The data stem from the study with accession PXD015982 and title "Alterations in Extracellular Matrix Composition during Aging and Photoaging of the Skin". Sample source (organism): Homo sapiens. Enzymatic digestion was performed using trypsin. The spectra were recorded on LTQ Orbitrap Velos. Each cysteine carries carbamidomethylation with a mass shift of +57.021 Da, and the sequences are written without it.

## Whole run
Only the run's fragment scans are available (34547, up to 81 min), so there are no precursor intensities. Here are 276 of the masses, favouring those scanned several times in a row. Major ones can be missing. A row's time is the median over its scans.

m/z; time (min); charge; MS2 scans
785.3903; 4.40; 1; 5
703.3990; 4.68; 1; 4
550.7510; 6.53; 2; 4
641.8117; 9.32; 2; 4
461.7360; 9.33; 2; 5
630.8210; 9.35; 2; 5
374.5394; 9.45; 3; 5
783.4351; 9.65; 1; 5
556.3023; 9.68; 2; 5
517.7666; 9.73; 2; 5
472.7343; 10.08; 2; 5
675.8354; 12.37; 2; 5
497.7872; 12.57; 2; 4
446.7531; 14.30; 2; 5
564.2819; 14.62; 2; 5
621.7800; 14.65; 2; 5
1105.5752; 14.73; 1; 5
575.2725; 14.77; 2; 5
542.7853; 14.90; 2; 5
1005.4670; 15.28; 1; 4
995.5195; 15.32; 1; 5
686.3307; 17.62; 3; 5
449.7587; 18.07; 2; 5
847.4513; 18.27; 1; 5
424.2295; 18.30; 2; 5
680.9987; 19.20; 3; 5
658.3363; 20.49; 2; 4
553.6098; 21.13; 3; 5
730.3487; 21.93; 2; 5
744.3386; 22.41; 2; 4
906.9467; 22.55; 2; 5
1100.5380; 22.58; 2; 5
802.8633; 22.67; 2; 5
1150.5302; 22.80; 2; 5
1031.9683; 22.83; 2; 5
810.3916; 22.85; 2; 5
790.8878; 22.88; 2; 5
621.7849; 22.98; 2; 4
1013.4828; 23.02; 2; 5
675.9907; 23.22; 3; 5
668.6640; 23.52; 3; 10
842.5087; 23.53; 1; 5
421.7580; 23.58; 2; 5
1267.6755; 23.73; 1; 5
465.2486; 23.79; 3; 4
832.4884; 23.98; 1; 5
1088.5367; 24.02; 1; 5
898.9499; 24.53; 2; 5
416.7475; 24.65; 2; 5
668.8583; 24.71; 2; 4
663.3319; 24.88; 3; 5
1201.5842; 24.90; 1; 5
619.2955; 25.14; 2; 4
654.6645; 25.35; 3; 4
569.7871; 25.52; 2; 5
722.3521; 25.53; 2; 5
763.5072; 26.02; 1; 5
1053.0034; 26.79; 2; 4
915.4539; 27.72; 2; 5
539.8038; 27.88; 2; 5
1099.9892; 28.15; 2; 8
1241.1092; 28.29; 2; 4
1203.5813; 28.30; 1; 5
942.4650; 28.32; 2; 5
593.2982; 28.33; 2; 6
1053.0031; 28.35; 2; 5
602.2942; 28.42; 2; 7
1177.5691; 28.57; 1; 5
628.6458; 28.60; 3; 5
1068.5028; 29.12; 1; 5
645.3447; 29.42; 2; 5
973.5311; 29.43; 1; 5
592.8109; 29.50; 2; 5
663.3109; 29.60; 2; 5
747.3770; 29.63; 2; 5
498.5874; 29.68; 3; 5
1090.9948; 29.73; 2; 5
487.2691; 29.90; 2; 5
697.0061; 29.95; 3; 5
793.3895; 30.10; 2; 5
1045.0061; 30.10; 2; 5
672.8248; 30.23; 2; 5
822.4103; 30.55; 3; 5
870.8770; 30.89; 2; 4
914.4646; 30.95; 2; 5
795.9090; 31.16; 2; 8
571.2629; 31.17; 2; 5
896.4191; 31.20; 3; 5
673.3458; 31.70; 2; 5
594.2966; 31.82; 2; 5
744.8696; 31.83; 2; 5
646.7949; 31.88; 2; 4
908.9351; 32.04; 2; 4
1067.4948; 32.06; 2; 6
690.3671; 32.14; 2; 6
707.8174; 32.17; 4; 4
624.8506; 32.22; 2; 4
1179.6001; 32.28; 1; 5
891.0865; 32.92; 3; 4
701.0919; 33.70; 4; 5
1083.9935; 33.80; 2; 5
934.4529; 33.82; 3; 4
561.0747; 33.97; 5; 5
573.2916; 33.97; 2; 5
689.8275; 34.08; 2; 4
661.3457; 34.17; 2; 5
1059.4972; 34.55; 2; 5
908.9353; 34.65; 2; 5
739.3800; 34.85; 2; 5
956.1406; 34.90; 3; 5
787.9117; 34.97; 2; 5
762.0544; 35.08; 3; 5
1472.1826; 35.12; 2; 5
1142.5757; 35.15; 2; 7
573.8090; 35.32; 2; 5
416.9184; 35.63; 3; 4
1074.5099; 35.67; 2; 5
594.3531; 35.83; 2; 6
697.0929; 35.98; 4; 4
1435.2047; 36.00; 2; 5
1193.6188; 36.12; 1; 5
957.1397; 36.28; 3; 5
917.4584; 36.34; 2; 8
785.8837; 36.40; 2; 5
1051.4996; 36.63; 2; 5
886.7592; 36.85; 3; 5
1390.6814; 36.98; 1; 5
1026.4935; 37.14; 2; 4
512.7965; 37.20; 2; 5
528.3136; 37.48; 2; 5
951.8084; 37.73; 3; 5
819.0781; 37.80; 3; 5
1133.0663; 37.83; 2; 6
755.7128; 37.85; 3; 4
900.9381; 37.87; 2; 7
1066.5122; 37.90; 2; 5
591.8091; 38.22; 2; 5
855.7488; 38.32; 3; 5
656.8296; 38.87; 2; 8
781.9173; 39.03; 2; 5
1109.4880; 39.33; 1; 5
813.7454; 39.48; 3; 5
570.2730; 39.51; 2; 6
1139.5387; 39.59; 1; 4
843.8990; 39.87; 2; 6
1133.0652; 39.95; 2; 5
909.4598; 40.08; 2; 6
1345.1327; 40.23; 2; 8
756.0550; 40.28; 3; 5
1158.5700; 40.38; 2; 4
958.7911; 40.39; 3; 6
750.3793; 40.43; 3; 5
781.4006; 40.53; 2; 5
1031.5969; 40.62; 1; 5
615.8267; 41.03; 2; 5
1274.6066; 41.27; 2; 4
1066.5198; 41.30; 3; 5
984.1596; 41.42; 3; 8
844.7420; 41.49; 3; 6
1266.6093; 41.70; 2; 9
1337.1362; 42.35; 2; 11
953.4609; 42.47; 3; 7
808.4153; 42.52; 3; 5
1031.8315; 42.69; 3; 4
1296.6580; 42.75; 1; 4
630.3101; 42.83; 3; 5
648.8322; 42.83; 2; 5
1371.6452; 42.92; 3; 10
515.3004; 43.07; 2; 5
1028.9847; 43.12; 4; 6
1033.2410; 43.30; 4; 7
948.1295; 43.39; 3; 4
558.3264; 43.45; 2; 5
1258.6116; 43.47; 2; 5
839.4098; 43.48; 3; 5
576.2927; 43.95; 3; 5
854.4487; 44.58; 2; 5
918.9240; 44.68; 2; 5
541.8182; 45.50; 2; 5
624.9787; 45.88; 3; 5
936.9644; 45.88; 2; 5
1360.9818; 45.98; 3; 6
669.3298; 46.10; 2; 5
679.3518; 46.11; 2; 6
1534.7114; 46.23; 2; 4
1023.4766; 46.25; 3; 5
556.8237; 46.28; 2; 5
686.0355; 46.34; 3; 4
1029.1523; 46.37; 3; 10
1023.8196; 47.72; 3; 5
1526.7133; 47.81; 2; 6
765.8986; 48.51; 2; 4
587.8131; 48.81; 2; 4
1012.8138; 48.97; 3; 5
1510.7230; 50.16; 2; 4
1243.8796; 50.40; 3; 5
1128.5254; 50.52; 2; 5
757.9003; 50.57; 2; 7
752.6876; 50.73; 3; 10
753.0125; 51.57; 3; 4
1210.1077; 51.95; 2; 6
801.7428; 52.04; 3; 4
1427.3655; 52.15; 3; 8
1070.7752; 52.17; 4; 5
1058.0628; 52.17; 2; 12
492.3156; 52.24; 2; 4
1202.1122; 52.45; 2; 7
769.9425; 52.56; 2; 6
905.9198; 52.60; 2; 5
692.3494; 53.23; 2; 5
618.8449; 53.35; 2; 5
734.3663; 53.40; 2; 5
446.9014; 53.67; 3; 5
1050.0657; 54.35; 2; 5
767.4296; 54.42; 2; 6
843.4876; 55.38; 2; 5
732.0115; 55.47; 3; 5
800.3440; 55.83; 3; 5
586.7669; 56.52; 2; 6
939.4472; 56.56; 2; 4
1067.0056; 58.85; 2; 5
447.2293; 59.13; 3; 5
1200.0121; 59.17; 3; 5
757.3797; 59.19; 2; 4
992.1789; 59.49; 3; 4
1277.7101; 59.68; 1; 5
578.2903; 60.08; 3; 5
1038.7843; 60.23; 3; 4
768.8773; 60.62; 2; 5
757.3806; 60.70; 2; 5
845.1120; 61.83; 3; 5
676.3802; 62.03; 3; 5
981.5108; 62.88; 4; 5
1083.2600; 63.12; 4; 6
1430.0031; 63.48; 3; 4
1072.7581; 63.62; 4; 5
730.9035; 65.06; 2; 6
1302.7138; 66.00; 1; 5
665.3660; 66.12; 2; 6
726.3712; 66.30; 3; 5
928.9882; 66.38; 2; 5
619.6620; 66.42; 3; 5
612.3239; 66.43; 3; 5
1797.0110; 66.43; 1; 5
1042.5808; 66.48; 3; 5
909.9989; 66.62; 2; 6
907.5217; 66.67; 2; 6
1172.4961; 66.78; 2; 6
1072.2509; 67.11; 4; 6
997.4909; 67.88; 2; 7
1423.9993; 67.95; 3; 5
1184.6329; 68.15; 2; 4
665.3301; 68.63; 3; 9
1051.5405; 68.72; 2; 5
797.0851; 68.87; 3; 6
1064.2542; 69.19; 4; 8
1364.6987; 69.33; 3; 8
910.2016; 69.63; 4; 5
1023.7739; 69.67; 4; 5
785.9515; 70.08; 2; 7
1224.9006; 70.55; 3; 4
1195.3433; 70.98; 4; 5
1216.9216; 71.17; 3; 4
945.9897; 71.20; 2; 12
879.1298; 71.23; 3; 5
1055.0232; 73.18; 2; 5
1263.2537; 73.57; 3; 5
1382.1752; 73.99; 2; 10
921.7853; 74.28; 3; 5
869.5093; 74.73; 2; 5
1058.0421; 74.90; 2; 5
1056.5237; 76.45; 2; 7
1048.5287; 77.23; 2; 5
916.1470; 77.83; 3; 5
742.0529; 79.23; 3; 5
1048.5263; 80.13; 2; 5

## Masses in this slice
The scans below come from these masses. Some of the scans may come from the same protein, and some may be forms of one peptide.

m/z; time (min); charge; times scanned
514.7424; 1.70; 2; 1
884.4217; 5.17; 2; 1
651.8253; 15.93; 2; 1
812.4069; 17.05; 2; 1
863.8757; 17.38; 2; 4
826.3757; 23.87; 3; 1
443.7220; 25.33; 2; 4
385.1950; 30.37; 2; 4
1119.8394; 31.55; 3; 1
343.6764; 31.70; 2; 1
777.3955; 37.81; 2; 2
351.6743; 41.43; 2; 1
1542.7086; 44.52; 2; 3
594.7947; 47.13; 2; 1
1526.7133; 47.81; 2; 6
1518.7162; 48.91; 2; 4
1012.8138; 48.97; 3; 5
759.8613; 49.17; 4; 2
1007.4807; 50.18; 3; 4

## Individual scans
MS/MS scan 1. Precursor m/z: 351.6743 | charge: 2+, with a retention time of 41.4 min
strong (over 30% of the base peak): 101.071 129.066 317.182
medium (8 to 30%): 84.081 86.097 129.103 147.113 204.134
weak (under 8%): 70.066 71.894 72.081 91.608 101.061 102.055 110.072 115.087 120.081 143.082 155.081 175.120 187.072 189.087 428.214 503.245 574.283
Proposed peptide: GAAGEP[Oxidation]GK (90%)
From: Collagen alpha-1(I) chain (COL1A1, P02452)
Fragment matches: y1 = 147.113, y2 = 204.134, y3 = 317.182, y5 = 503.245, y6 = 574.283, b2 = 129.066, y1-H2O = 129.103, y4-H2O = 428.214, a2 = 101.071, int. AA-CO = 115.087, int. AA = 143.082, int. GE = 187.072, P immonium = 70.066, K-NH3 immonium = 84.081, E immonium = 102.055

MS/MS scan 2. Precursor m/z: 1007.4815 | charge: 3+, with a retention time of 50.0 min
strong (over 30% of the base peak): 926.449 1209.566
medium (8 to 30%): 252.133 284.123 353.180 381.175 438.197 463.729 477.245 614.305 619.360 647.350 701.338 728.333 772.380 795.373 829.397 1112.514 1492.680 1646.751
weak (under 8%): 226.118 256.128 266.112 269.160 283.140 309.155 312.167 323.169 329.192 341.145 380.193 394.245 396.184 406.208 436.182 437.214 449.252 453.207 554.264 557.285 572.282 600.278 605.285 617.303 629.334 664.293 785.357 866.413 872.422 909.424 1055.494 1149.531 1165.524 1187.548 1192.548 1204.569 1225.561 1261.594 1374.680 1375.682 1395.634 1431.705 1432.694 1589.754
Proposed peptide: GLPGPPGAP[Oxidation]GPQGFQGPPGEPGEPGASGPMGPR (35%); else none of these (65%)
From: Collagen alpha-1(I) chain (COL1A1, P02452), if the peptide is right
Fragment matches: y3 = 329.192, y5 = 557.285, y6 = 614.305, y7 = 701.338, y8 = 772.380, y9 = 829.397, y10 = 926.449, y10++ = 463.729, y11 = 1055.494, y12 = 1112.514, y13 = 1209.566, y13++ = 605.285, y15 = 1395.634, y16 = 1492.680, y17++ = 795.373, y18 = 1646.751, y25++ = 1187.548, b8 = 647.350, b15 = 1374.680, b16 = 1431.705, y3-NH3 = 312.167, y10-NH3 = 909.424, y13-NH3 = 1192.548, b8-H2O = 629.334, a8 = 619.360, int. PQ = 226.118, int. PGP = 252.133, int. PGE-H2O = 266.112, int. GPQ = 283.140, int. PGE = 284.123, int. GPPG = 309.155, int. PPGA = 323.169, int. GEPG = 341.145, int. QGPP = 380.193, int. PPGE = 381.175, int. PGPPG = 406.208, int. PGEPG = 438.197, int. P[Oxidation]GPQG = 453.207, int. PGPPGA = 477.245, int. P[Oxidation]GPQGF = 600.278, b15 iso1 = 1375.682

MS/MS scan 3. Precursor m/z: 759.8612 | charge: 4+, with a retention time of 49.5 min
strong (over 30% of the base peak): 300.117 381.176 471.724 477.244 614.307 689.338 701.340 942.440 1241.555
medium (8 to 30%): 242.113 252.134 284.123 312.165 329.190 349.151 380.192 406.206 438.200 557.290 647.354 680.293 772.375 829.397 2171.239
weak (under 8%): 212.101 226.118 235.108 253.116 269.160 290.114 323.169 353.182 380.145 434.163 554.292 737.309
Proposed peptide: GLPGPPGAPGPQGFQGPPGEP[Oxidation]GEP[Oxidation]GASGPMGPR (35%); else none of these (65%)
From: Collagen alpha-1(I) chain (COL1A1, P02452), if the peptide is right
Fragment matches: y3 = 329.190, y5 = 557.290, y6 = 614.307, y7 = 701.340, y8 = 772.375, y9 = 829.397, y10 = 942.440, y10++ = 471.724, y13 = 1241.555, b8 = 647.354, y3-NH3 = 312.165, int. PQ = 226.118, int. P[Oxidation]GA = 242.113, int. PGP = 252.134, int. PGE = 284.123, int. GEP[Oxidation] = 300.117, int. PPGA = 323.169, int. PGPQ = 380.192, int. PPGE = 381.176, int. PGPPG = 406.206, int. PGPPGA = 477.244

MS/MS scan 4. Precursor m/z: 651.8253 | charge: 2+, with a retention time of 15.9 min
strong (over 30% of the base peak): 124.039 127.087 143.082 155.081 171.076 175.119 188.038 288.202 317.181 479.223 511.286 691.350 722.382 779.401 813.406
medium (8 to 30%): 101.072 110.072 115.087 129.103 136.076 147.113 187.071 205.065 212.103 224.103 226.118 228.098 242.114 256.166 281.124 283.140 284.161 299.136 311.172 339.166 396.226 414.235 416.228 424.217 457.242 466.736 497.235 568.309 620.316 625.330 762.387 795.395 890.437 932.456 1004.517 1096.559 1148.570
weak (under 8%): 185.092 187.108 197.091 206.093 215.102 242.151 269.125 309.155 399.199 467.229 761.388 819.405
Proposed peptide: GPSGPQGPGGPP[Oxidation]GPK (35%); else GPSGPQGPGGPPGP[Oxidation]K (35%); else none of these (30%)
The fragments leave the site open.
From: Collagen alpha-1(I) chain (COL1A1, P02452), if the peptide is right
Fragment matches, taking the likeliest candidate: y1 = 147.113, y4 = 414.235, y5 = 511.286, y6 = 568.309, y7 = 625.330, y8 = 722.382, y9 = 779.401, y11 = 1004.517, y13 = 1148.570, b2 = 155.081, b3 = 242.114, b4 = 299.136, y1-H2O = 129.103, y3-NH3 = 284.161, y4-H2O = 396.226, y10-NH3 = 890.437, b3-H2O = 224.103, b4-H2O = 281.124, a2 = 127.087, int. GPG = 212.103, int. GPGG = 269.125, int. GPQ = 283.140, int. PGGP = 309.155, int. PSGP = 339.166, int. PGGPP[Oxidation]G = 479.223, Q immonium = 101.072

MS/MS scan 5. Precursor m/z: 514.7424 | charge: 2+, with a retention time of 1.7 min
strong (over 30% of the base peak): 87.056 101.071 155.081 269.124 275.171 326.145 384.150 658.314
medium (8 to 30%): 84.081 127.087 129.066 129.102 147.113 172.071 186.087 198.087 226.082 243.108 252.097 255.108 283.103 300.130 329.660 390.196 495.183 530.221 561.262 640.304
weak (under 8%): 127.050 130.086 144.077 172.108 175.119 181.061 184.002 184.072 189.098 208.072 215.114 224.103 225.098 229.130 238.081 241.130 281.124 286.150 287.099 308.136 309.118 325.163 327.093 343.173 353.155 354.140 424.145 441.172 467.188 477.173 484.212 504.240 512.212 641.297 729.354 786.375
Proposed peptide: GANGAPGNDGAK (99%)
From: Collagen alpha-1(I) chain (COL1A1, P02452)
Fragment matches: y1 = 147.113, y3 = 275.171, y4 = 390.196, y5 = 504.240, y6 = 561.262, y7 = 658.314, y7++ = 329.660, y8 = 729.354, y9 = 786.375, b2 = 129.066, b3 = 243.108, b4 = 300.130, y1-H2O = 129.102, y1-NH3 = 130.086, y7-H2O = 640.304, b3-H2O = 225.098, b3-NH3 = 226.082, b4-NH3 = 283.103, b5-H2O = 353.155, b5-NH3 = 354.140, a2 = 101.071, a3 = 215.114, int. PG-CO = 127.087, int. NG-CO = 144.077, int. PG = 155.081, int. NG = 172.071, int. AN = 186.087, int. PGN = 269.124, int. GND = 287.099, int. PGND = 384.150, int. PGNDG = 441.172, int. PGNDGA = 512.212, K-NH3 immonium = 84.081, N immonium = 87.056

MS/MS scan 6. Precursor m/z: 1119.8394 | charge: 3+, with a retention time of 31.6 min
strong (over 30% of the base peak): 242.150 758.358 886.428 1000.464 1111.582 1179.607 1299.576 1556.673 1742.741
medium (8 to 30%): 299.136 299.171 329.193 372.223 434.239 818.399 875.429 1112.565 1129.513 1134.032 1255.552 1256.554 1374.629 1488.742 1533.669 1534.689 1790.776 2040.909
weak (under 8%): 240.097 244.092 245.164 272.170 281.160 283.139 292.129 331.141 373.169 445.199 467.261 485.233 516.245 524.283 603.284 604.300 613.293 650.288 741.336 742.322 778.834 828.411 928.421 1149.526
Proposed peptide: GFSGLDGAKGDAGP[Oxidation]AGP[Oxidation]KGEP[Oxidation]GSP[Oxidation]GENGAP[Oxidation]GQMGPR (35%); else none of these (65%)
From: Collagen alpha-1(I) chain (COL1A1, P02452), if the peptide is right
Fragment matches: y2 = 272.170, y3 = 329.193, y7 = 758.358, y9 = 886.428, y10 = 1000.464, y11 = 1129.513, y13 = 1299.576, y13++ = 650.288, y16 = 1556.673, y16++ = 778.834, y18 = 1742.741, y21 = 2040.909, y33++ = 1533.669, b3 = 292.129, b16 = 1374.629, y7-NH3 = 741.336, b4-H2O = 331.141, b28-NH3++ = 1256.554, b34-H2O++ = 1534.689, int. P[Oxidation]K = 242.150, int. EN = 244.092, int. P[Oxidation]GQ = 299.136, int. GP[Oxidation]K = 299.171, int. SGLD = 373.169

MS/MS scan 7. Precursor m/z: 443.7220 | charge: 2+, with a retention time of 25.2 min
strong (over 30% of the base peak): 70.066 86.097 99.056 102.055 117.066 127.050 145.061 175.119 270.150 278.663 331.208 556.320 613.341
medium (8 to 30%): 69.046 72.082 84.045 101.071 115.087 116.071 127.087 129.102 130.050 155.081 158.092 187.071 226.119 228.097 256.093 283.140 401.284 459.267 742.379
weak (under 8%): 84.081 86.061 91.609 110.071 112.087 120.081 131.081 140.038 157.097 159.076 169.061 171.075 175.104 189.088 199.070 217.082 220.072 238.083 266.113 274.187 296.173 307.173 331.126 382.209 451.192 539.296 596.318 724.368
Proposed peptide: GSEGPQGVR (99%)
From: Collagen alpha-1(I) chain (COL1A1, P02452)
Fragment matches: y1 = 175.119, y2 = 274.187, y3 = 331.208, y4 = 459.267, y5 = 556.320, y5++ = 278.663, y6 = 613.341, y6++ = 307.173, y7 = 742.379, b2 = 145.061, b4 = 331.126, y1-NH3 = 158.092, y5-NH3 = 539.296, y5-NH3++ = 270.150, y6-NH3 = 596.318, y7-H2O = 724.368, b2-H2O = 127.050, b3-H2O = 256.093, a2 = 117.066, int. GP-CO = 127.087, int. GV-CO = 129.102, int. GP = 155.081, int. GV = 157.097, int. EG-CO = 159.076, int. EG-H2O = 169.061, int. EG = 187.071, int. SE-CO = 189.088, int. SE-H2O = 199.070, int. SE = 217.082, int. PQ = 226.119, int. GPQ = 283.140, int. PQGV = 382.209, P immonium = 70.066, V immonium = 72.082, E-H2O immonium = 84.045, Q immonium = 101.071, E immonium = 102.055, R-NH3 immonium = 112.087

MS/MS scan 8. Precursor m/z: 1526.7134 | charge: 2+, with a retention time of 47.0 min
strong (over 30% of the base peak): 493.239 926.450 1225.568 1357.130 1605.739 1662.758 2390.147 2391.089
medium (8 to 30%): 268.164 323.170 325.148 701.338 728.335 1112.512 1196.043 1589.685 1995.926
Proposed peptide: GLP[Oxidation]GPP[Oxidation]GAPGPQGFQGPPGEP[Oxidation]GEPGASGPMGPR (20%); else GLPGPP[Oxidation]GAP[Oxidation]GPQGFQGPPGEP[Oxidation]GEPGASGPMGPR (15%); else none of these (65%)
The fragments leave the site open.
From: Collagen alpha-1(I) chain (COL1A1, P02452), if the peptide is right
Fragment matches, taking the likeliest candidate: y7 = 701.338, y10 = 926.450, y12 = 1112.512, y13 = 1225.568, y17 = 1605.739, y18 = 1662.758, b4-H2O = 323.170, int. GPP[Oxidation]G = 325.148, int. PP[Oxidation]GAPG = 493.239

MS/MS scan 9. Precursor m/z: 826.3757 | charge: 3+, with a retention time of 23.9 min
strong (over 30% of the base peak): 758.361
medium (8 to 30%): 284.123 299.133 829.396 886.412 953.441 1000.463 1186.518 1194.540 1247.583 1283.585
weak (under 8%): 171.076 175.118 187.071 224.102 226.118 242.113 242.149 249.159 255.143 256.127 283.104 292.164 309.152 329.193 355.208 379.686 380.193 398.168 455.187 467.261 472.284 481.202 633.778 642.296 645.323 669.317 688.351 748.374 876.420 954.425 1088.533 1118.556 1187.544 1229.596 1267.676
Proposed peptide: GDAGPAGP[Oxidation]KGEPGSPGENGAP[Oxidation]GQMGPR (20%); else GDAGP[Oxidation]AGPKGEPGSPGENGAP[Oxidation]GQMGPR (5%); else GDAGPAGPKGEP[Oxidation]GSPGENGAP[Oxidation]GQMGPR (5%); else none of these (70%)
The fragments leave the site open.
From: Collagen alpha-1(I) chain (COL1A1, P02452), if the peptide is right
Fragment matches, taking the likeliest candidate: y1 = 175.118, y3 = 329.193, y6 = 645.323, y7 = 758.361, y7++ = 379.686, y8 = 829.396, y9 = 886.412, y10 = 1000.463, y12 = 1186.518, y13 = 1283.585, y13++ = 642.296, b5 = 398.168, b11 = 953.441, b14 = 1194.540, y2-NH3 = 255.143, y13-NH3++ = 633.778, b4-H2O = 283.104, int. GP[Oxidation] = 171.076, int. DA = 187.071, int. AGP = 226.118, int. AGP[Oxidation] = 242.113, int. P[Oxidation]K = 242.149, int. GEP = 284.123, int. P[Oxidation]GQ = 299.133, int. PGENG = 455.187, int. PAGP[Oxidation]K = 467.261

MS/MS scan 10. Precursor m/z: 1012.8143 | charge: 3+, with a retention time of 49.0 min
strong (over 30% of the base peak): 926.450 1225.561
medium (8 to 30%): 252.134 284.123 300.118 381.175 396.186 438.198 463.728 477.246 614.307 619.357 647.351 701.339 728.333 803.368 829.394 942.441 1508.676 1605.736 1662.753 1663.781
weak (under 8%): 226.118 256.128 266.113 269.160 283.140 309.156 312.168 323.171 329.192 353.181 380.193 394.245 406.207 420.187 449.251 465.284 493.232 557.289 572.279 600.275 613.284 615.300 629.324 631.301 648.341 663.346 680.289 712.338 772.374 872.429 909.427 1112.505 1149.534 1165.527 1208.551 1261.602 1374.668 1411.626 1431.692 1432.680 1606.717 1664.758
Proposed peptide: GLP[Oxidation]GPPGAPGPQGFQGPPGEP[Oxidation]GEPGASGPMGPR (25%); else GLPGPPGAP[Oxidation]GPQGFQGPPGEP[Oxidation]GEPGASGPMGPR (10%); else none of these (65%)
The fragments leave the site open.
From: Collagen alpha-1(I) chain (COL1A1, P02452), if the peptide is right
Fragment matches, taking the likeliest candidate: y3 = 329.192, y5 = 557.289, y6 = 614.307, y7 = 701.339, y8 = 772.374, y9 = 829.394, y10 = 926.450, y10++ = 463.728, y12 = 1112.505, y13 = 1225.561, y13++ = 613.284, y15 = 1411.626, y16 = 1508.676, y17 = 1605.736, y17++ = 803.368, y18 = 1662.753, b8 = 663.346, b15 = 1374.668, b16 = 1431.692, y3-NH3 = 312.168, y10-NH3 = 909.427, b4-H2O = 323.171, int. PQ = 226.118, int. GPP = 252.134, int. PGE-H2O = 266.113, int. GPQ = 283.140, int. PGE = 284.123, int. GEP[Oxidation] = 300.118, int. GPPG = 309.156, int. PGPQ = 380.193, int. PPGE = 381.175, int. PPGAPG = 477.246

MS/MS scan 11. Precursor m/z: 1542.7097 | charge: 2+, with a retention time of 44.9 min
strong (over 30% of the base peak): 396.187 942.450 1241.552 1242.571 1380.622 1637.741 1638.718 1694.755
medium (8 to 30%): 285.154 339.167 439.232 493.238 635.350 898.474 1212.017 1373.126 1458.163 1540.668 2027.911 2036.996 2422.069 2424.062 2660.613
Proposed peptide: GLP[Oxidation]GPPGAP[Oxidation]GPQGFQGPP[Oxidation]GEP[Oxidation]GEP[Oxidation]GASGPMGPR (20%); else GLPGPP[Oxidation]GAP[Oxidation]GPQGFQGPP[Oxidation]GEP[Oxidation]GEPGASGPM[Oxidation]GPR (15%); else none of these (65%)
The fragments leave the site open.
From: Collagen alpha-1(I) chain (COL1A1, P02452), if the peptide is right
Fragment matches, taking the likeliest candidate: y10 = 942.450, y13 = 1241.552, y16 = 1540.668, y17 = 1637.741, y18 = 1694.755, y25 = 2422.069, int. PGAP[Oxidation] = 339.167, int. P[Oxidation]GPQ = 396.187, int. P[Oxidation]GPPGA = 493.238

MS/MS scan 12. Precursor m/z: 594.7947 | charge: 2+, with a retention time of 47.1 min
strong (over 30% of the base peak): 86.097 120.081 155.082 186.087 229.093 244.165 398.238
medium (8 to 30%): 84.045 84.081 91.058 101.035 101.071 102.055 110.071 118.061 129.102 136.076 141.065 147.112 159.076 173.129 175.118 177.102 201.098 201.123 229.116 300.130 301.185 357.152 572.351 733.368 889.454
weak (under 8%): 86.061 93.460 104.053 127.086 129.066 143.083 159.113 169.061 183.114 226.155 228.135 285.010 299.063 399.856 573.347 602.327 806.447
Proposed peptide: [Carbamyl]-GQAGVMGFPGPK (85%); else none of these (15%)
From: Collagen alpha-1(I) chain (COL1A1, P02452)
Fragment matches: y1 = 147.112, y2 = 244.165, y3 = 301.185, y4 = 398.238, y6 = 602.327, y7 = 733.368, y9 = 889.454, b1 = 101.035, b2 = 229.093, b3 = 300.130, b4 = 357.152, y1-H2O = 129.102, y2-H2O = 226.155, a2 = 201.098, int. PG-CO = 127.086, int. AG = 129.066, int. PG = 155.082, int. AGV = 228.135, Q-NH3 immonium = 84.045, K-NH3 immonium = 84.081, Q immonium = 101.071, M immonium = 104.053, F immonium = 120.081

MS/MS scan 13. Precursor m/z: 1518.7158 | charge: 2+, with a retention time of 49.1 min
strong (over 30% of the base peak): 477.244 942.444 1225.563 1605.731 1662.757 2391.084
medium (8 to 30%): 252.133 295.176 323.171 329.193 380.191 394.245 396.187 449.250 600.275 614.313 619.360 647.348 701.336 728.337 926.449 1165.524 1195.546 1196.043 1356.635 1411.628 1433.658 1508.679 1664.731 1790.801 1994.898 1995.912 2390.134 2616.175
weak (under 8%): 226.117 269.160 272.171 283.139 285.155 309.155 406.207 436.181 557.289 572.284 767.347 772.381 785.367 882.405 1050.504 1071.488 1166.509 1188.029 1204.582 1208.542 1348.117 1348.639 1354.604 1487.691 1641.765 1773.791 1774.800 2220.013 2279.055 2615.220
Proposed peptide: GLPGPPGAP[Oxidation]GPQGFQGPPGEPGEP[Oxidation]GASGPMGPR (70%); else none of these (30%)
From: Collagen alpha-1(I) chain (COL1A1, P02452), if the peptide is right
Fragment matches: y2 = 272.171, y3 = 329.193, y5 = 557.289, y6 = 614.313, y7 = 701.336, y8 = 772.381, y10 = 942.444, y11 = 1071.488, y13 = 1225.563, y14 = 1354.604, y15 = 1411.628, y16 = 1508.679, y17 = 1605.731, y18 = 1662.757, y19 = 1790.801, y21 = 1994.898, y23 = 2220.013, y25++ = 1195.546, y28 = 2615.220, y29++ = 1356.635, y31++ = 1433.658, b8 = 647.348, y13-NH3 = 1208.542, y19-NH3 = 1773.791, y29-NH3++ = 1348.117, a8 = 619.360, int. PQ = 226.117, int. PGP = 252.133, int. GPQ = 283.139, int. GPPG = 309.155, int. PPGA = 323.171, int. QGPP = 380.191, int. P[Oxidation]GPQ = 396.187, int. PGPPG = 406.207, int. PGPPGA = 477.244, int. P[Oxidation]GPQGF = 600.275, y19-NH3 iso1 = 1774.800, y21 iso1 = 1995.912

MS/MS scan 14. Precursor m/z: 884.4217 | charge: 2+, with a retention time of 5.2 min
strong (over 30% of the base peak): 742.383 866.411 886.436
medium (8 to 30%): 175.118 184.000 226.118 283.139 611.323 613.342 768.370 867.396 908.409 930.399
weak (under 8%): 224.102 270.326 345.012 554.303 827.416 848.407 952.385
Proposed peptide: GEAGP[Oxidation]QGP[Oxidation]RGSEGPQGVR (35%); else none of these (65%)
From: Collagen alpha-1(I) chain (COL1A1, P02452), if the peptide is right
Fragment matches: y1 = 175.118, y6 = 613.342, y7 = 742.383, y9 = 886.436, int. PQ = 226.118, int. GPQ = 283.139

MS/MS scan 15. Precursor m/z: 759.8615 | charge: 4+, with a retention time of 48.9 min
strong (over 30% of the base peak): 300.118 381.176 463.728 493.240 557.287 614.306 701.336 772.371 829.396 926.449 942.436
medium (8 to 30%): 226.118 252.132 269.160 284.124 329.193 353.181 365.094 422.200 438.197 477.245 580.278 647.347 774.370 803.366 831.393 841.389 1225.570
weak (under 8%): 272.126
Proposed peptide: unassigned

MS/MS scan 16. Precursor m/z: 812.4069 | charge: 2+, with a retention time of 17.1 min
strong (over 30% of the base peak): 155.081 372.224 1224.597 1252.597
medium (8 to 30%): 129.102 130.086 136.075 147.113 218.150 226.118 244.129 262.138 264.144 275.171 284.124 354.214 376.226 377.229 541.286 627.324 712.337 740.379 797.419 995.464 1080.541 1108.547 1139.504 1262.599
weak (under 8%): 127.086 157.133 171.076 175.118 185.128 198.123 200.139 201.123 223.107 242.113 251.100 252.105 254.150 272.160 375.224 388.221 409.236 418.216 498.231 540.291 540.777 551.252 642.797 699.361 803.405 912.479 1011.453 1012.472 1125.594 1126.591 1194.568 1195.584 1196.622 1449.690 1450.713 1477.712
Proposed peptide: GSPGEAGRP[Oxidation]GEAGLPGAK (65%); else none of these (35%)
From: Collagen alpha-1(I) chain (COL1A1, P02452), if the peptide is right
Fragment matches: y1 = 147.113, y2 = 218.150, y3 = 275.171, y4 = 372.224, y10 = 912.479, y12 = 1125.594, y16++ = 740.379, b3 = 242.113, b8 = 712.337, b11 = 1011.453, b13 = 1139.504, b14 = 1252.597, b17 = 1477.712, y1-H2O = 129.102, y1-NH3 = 130.086, y2-H2O = 200.139, y2-NH3 = 201.123, y4-H2O = 354.214, a14 = 1224.597, precursor-H2O++ = 803.405, int. PG-CO = 127.086, int. PG = 155.081, int. P[Oxidation]G = 171.076, int. PGA = 226.118, int. PGE = 284.124, y12 iso1 = 1126.591

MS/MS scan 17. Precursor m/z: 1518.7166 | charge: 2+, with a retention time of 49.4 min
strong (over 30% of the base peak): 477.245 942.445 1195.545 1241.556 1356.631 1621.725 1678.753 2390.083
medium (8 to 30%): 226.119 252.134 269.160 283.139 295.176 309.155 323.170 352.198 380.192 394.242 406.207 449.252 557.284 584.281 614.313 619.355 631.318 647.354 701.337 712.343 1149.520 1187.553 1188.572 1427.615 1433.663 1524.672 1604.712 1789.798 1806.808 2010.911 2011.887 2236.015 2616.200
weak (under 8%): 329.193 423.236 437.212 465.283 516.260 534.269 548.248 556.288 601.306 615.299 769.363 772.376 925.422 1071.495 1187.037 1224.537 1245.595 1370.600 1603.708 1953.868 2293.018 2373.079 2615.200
Proposed peptide: GLPGPPGAPGPQGFQGPPGEP[Oxidation]GEP[Oxidation]GASGPMGPR (75%); else none of these (25%)
From: Collagen alpha-1(I) chain (COL1A1, P02452), if the peptide is right
Fragment matches: y3 = 329.193, y5 = 557.284, y6 = 614.313, y7 = 701.337, y8 = 772.376, y10 = 942.445, y11 = 1071.495, y13 = 1241.556, y14 = 1370.600, y15 = 1427.615, y16 = 1524.672, y17 = 1621.725, y18 = 1678.753, y19 = 1806.808, y20 = 1953.868, y21 = 2010.911, y23 = 2236.015, y24 = 2293.018, y25 = 2390.083, y25++ = 1195.545, y28 = 2615.200, y29++ = 1356.631, y31++ = 1433.663, b8 = 647.354, y10-NH3 = 925.422, y13-NH3 = 1224.537, y17-H2O = 1603.708, y17-NH3 = 1604.712, y19-NH3 = 1789.798, y25-NH3 = 2373.079, y25-NH3++ = 1187.037, a8 = 619.355, int. PQ = 226.119, int. PGP = 252.134, int. GPQ = 283.139, int. GPPG = 309.155, int. PPGA = 323.170, int. PGPQ = 380.192, int. PGPPG = 406.207, int. PGPQG = 437.212, int. PGPPGA = 477.245, int. PGPQGF = 584.281, y28 iso1 = 2616.200

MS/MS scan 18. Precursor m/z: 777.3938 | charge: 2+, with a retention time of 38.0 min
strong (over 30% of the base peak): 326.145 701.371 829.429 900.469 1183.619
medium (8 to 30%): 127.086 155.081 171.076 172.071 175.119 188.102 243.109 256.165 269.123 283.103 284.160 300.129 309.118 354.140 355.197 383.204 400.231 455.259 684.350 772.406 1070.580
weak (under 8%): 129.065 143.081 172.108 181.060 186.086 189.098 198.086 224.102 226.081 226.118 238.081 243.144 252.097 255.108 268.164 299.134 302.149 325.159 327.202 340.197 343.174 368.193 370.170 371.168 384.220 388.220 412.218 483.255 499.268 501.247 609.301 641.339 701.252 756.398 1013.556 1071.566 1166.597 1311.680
Proposed peptide: GANGAP[Oxidation]GIAGAPGFPGAR (90%)
From: Collagen alpha-1(I) chain (COL1A1, P02452)
Fragment matches: y1 = 175.119, y4 = 400.231, y7 = 701.371, y8 = 772.406, y9 = 829.429, y10 = 900.469, y11 = 1013.556, y12 = 1070.580, y13 = 1183.619, y15 = 1311.680, b2 = 129.065, b3 = 243.109, b4 = 300.129, b5 = 371.168, y4-NH3 = 383.204, y7-NH3 = 684.350, y13-NH3 = 1166.597, b3-NH3 = 226.081, b4-NH3 = 283.103, b5-NH3 = 354.140, a5 = 343.174, int. PG-CO = 127.086, int. P[Oxidation]G-CO = 143.081, int. PG = 155.081, int. P[Oxidation]G = 171.076, int. NG = 172.071, int. AN = 186.086, int. GAP = 226.118, int. P[Oxidation]GI = 284.160, int. GAP[Oxidation]G = 299.134, int. PGF = 302.149, int. AP[Oxidation]GI = 355.197, int. P[Oxidation]GIAG = 412.218, int. P[Oxidation]GIAGA = 483.255

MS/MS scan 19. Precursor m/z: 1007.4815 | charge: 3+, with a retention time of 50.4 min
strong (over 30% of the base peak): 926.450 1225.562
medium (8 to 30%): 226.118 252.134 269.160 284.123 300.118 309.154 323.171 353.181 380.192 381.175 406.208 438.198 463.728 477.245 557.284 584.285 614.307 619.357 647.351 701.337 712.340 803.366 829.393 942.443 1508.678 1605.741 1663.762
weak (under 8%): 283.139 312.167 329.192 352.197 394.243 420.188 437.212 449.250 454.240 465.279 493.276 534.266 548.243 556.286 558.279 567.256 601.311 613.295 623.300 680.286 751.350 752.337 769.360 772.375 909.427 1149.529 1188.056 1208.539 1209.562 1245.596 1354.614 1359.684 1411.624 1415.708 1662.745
Proposed peptide: GLPGPPGAPGPQGFQGPPGEP[Oxidation]GEPGASGPMGPR (90%)
From: Collagen alpha-1(I) chain (COL1A1, P02452)
Fragment matches: y3 = 329.192, y5 = 557.284, y6 = 614.307, y7 = 701.337, y8 = 772.375, y9 = 829.393, y10 = 926.450, y10++ = 463.728, y13 = 1225.562, y14 = 1354.614, y15 = 1411.624, y16 = 1508.678, y17 = 1605.741, y17++ = 803.366, y18 = 1662.745, b8 = 647.351, b16 = 1415.708, y3-NH3 = 312.167, y10-NH3 = 909.427, y12-NH3++ = 548.243, y13-NH3 = 1208.539, a8 = 619.357, int. PQ = 226.118, int. PGP = 252.134, int. GPQ = 283.139, int. PGE = 284.123, int. GEP[Oxidation] = 300.118, int. GPPG = 309.154, int. PPGA = 323.171, int. PGPQ = 380.192, int. PPGE = 381.175, int. PGPPG = 406.208, int. PGPQG = 437.212, int. PGPPGA = 477.245, int. PGPQGF = 584.285, y18 iso1 = 1663.762

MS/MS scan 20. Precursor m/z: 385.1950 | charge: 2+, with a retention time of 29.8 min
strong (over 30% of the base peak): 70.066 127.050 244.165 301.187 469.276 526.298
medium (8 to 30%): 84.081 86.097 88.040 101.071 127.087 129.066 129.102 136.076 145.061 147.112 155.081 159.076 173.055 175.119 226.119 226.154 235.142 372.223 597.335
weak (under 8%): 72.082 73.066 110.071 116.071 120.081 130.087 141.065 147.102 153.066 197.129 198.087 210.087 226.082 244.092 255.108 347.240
Proposed peptide: GDAGPAGPK (99%)
From: Collagen alpha-1(I) chain (COL1A1, P02452)
Fragment matches: y1 = 147.112, y2 = 244.165, y3 = 301.187, y4 = 372.223, y5 = 469.276, y5++ = 235.142, y6 = 526.298, y7 = 597.335, b2 = 173.055, b3 = 244.092, y1-H2O = 129.102, y1-NH3 = 130.087, y2-H2O = 226.154, b3-H2O = 226.082, a2 = 145.061, int. AG-CO = 101.071, int. GP-CO = 127.087, int. AG = 129.066, int. GP = 155.081, int. AGP = 226.119, P immonium = 70.066, K-NH3 immonium = 84.081, D immonium = 88.040

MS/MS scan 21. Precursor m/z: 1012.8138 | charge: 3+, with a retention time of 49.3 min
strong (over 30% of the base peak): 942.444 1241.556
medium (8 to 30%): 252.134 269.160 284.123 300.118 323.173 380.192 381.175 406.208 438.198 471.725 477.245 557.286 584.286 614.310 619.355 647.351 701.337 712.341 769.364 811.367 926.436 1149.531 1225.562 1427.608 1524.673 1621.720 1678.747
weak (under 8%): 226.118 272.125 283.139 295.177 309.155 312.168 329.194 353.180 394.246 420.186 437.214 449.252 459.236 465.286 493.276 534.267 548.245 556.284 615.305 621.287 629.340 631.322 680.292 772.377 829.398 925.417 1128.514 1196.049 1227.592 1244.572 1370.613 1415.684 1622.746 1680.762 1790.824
Proposed peptide: GLPGPPGAPGPQGFQGPPGEP[Oxidation]GEP[Oxidation]GASGPMGPR (40%); else none of these (60%)
From: Collagen alpha-1(I) chain (COL1A1, P02452), if the peptide is right
Fragment matches: y3 = 329.194, y5 = 557.286, y6 = 614.310, y7 = 701.337, y8 = 772.377, y9 = 829.398, y10 = 942.444, y10++ = 471.725, y12 = 1128.514, y13 = 1241.556, y13++ = 621.287, y14 = 1370.613, y15 = 1427.608, y16 = 1524.673, y17 = 1621.720, y17++ = 811.367, y18 = 1678.747, b8 = 647.351, b16 = 1415.684, y3-NH3 = 312.168, y10-NH3 = 925.417, b8-H2O = 629.340, a8 = 619.355, int. PQ = 226.118, int. PGP = 252.134, int. GPQ = 283.139, int. PGE = 284.123, int. GEP[Oxidation] = 300.118, int. GPPG = 309.155, int. PPGA = 323.173, int. PGPQ = 380.192, int. PPGE = 381.175, int. PGPPG = 406.208, int. PGPQG = 437.214, int. PGPPGA = 477.245, int. PGPQGF = 584.286

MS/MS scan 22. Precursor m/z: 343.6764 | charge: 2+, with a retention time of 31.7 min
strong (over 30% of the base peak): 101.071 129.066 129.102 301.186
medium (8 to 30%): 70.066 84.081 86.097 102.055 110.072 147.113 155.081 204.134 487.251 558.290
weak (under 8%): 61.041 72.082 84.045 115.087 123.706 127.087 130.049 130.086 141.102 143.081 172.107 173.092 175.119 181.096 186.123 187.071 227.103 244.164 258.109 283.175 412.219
Relative to scan 1, the neutral mass is about 16.00 Da lighter. Shared peaks include scan 1's b2, y1 and y2. Shifted by that mass: that scan's y3 to 301.186, y5 to 487.251, y6 to 558.290.
Proposed peptide: GAAGEPGK (99%)
From: Collagen alpha-1(I) chain (COL1A1, P02452)
Fragment matches: y1 = 147.113, y2 = 204.134, y3 = 301.186, y5 = 487.251, y6 = 558.290, b2 = 129.066, y1-H2O = 129.102, y1-NH3 = 130.086, y2-H2O = 186.123, y3-H2O = 283.175, y4-H2O = 412.219, a2 = 101.071, a3 = 172.107, int. AA-CO = 115.087, int. PG-CO = 127.087, int. AA = 143.081, int. PG = 155.081, int. GE = 187.071, int. EP = 227.103, int. AGE = 258.109, P immonium = 70.066, E-H2O immonium = 84.045, K-NH3 immonium = 84.081, E immonium = 102.055

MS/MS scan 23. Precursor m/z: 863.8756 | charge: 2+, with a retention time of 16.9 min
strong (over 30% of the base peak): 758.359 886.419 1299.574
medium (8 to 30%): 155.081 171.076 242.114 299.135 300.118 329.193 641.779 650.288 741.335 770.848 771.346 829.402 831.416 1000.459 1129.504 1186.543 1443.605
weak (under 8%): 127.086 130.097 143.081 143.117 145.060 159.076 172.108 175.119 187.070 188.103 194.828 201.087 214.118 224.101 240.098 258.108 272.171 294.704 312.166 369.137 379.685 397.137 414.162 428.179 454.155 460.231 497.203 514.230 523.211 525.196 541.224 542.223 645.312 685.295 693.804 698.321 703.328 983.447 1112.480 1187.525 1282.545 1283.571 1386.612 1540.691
Proposed peptide: GEPGSP[Oxidation]GENGAP[Oxidation]GQMGPR (90%)
From: Collagen alpha-1(I) chain (COL1A1, P02452)
Fragment matches: y1 = 175.119, y2 = 272.171, y3 = 329.193, y4 = 460.231, y6 = 645.312, y7 = 758.359, y8 = 829.402, y9 = 886.419, y10 = 1000.459, y11 = 1129.504, y13 = 1299.574, y13++ = 650.288, y14 = 1386.612, y14++ = 693.804, y16 = 1540.691, y16++ = 770.848, b2 = 187.070, b5 = 428.179, b6 = 541.224, y3-NH3 = 312.166, y7-NH3 = 741.335, y10-NH3 = 983.447, y11-NH3 = 1112.480, y13-NH3 = 1282.545, y13-NH3++ = 641.779, y14-NH3++ = 685.295, b6-H2O = 523.211, a2 = 159.076, int. PG-CO = 127.086, int. P[Oxidation]G-CO = 143.081, int. GS = 145.060, int. PG = 155.081, int. P[Oxidation]G = 171.076, int. SP[Oxidation] = 201.087, int. PGS-H2O = 224.101, int. GSP[Oxidation]-H2O = 240.098, int. PGS = 242.114, int. GSP[Oxidation] = 258.108, int. P[Oxidation]GQ = 299.135, int. P[Oxidation]GE = 300.118, int. P[Oxidation]GEN = 414.162, int. P[Oxidation]GENGA = 542.223, y16++ iso1 = 771.346

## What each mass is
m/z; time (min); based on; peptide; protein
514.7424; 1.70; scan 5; GANGAPGNDGAK; COL1A1
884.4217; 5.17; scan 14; GEAGP[Oxidation]QGP[Oxidation]RGSEGPQGVR (only a guess); COL1A1, if the peptide is right
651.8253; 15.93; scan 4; GPSGPQGPGGPP[Oxidation]GPK (only a guess); COL1A1, if the peptide is right
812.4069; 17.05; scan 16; GSPGEAGRP[Oxidation]GEAGLPGAK (uncertain); COL1A1, if the peptide is right
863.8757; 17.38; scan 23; GEPGSP[Oxidation]GENGAP[Oxidation]GQMGPR; COL1A1
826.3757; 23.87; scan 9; GDAGPAGP[Oxidation]KGEPGSPGENGAP[Oxidation]GQMGPR (only a guess); COL1A1, if the peptide is right
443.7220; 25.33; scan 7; GSEGPQGVR; COL1A1
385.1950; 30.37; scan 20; GDAGPAGPK; COL1A1
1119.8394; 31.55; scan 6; GFSGLDGAKGDAGP[Oxidation]AGP[Oxidation]KGEP[Oxidation]GSP[Oxidation]GENGAP[Oxidation]GQMGPR (only a guess); COL1A1, if the peptide is right
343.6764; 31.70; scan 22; GAAGEPGK; COL1A1
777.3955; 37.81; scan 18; GANGAP[Oxidation]GIAGAPGFPGAR; COL1A1
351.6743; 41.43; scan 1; GAAGEP[Oxidation]GK; COL1A1
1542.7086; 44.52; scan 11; GLP[Oxidation]GPPGAP[Oxidation]GPQGFQGPP[Oxidation]GEP[Oxidation]GEP[Oxidation]GASGPMGPR (only a guess); COL1A1, if the peptide is right
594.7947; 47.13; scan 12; [Carbamyl]-GQAGVMGFPGPK; COL1A1
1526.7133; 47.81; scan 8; GLP[Oxidation]GPP[Oxidation]GAPGPQGFQGPPGEP[Oxidation]GEPGASGPMGPR (only a guess); COL1A1, if the peptide is right
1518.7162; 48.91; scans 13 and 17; GLPGPPGAPGPQGFQGPPGEP[Oxidation]GEP[Oxidation]GASGPMGPR (uncertain); COL1A1, if the peptide is right
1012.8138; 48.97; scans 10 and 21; GLPGPPGAPGPQGFQGPPGEP[Oxidation]GEP[Oxidation]GASGPMGPR (only a guess); COL1A1, if the peptide is right
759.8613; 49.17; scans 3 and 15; GLPGPPGAPGPQGFQGPPGEP[Oxidation]GEP[Oxidation]GASGPMGPR (only a guess); COL1A1, if the peptide is right
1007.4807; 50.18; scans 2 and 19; GLPGPPGAPGPQGFQGPPGEP[Oxidation]GEPGASGPMGPR; COL1A1

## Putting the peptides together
- Scans 1, 5, 7, 12, 18, 19, 20, 22 and 23: 8 peptides of Collagen alpha-1(I) chain (COL1A1, P02452). These scans cover residues 188-220, 278-304, 362-370, 398-415, 575-594 and 698-709 of its 1464 residues. Scans 2, 3, 4, 6, 8, 9, 10, 11, 13, 14, 16, 17 and 21 may belong here too.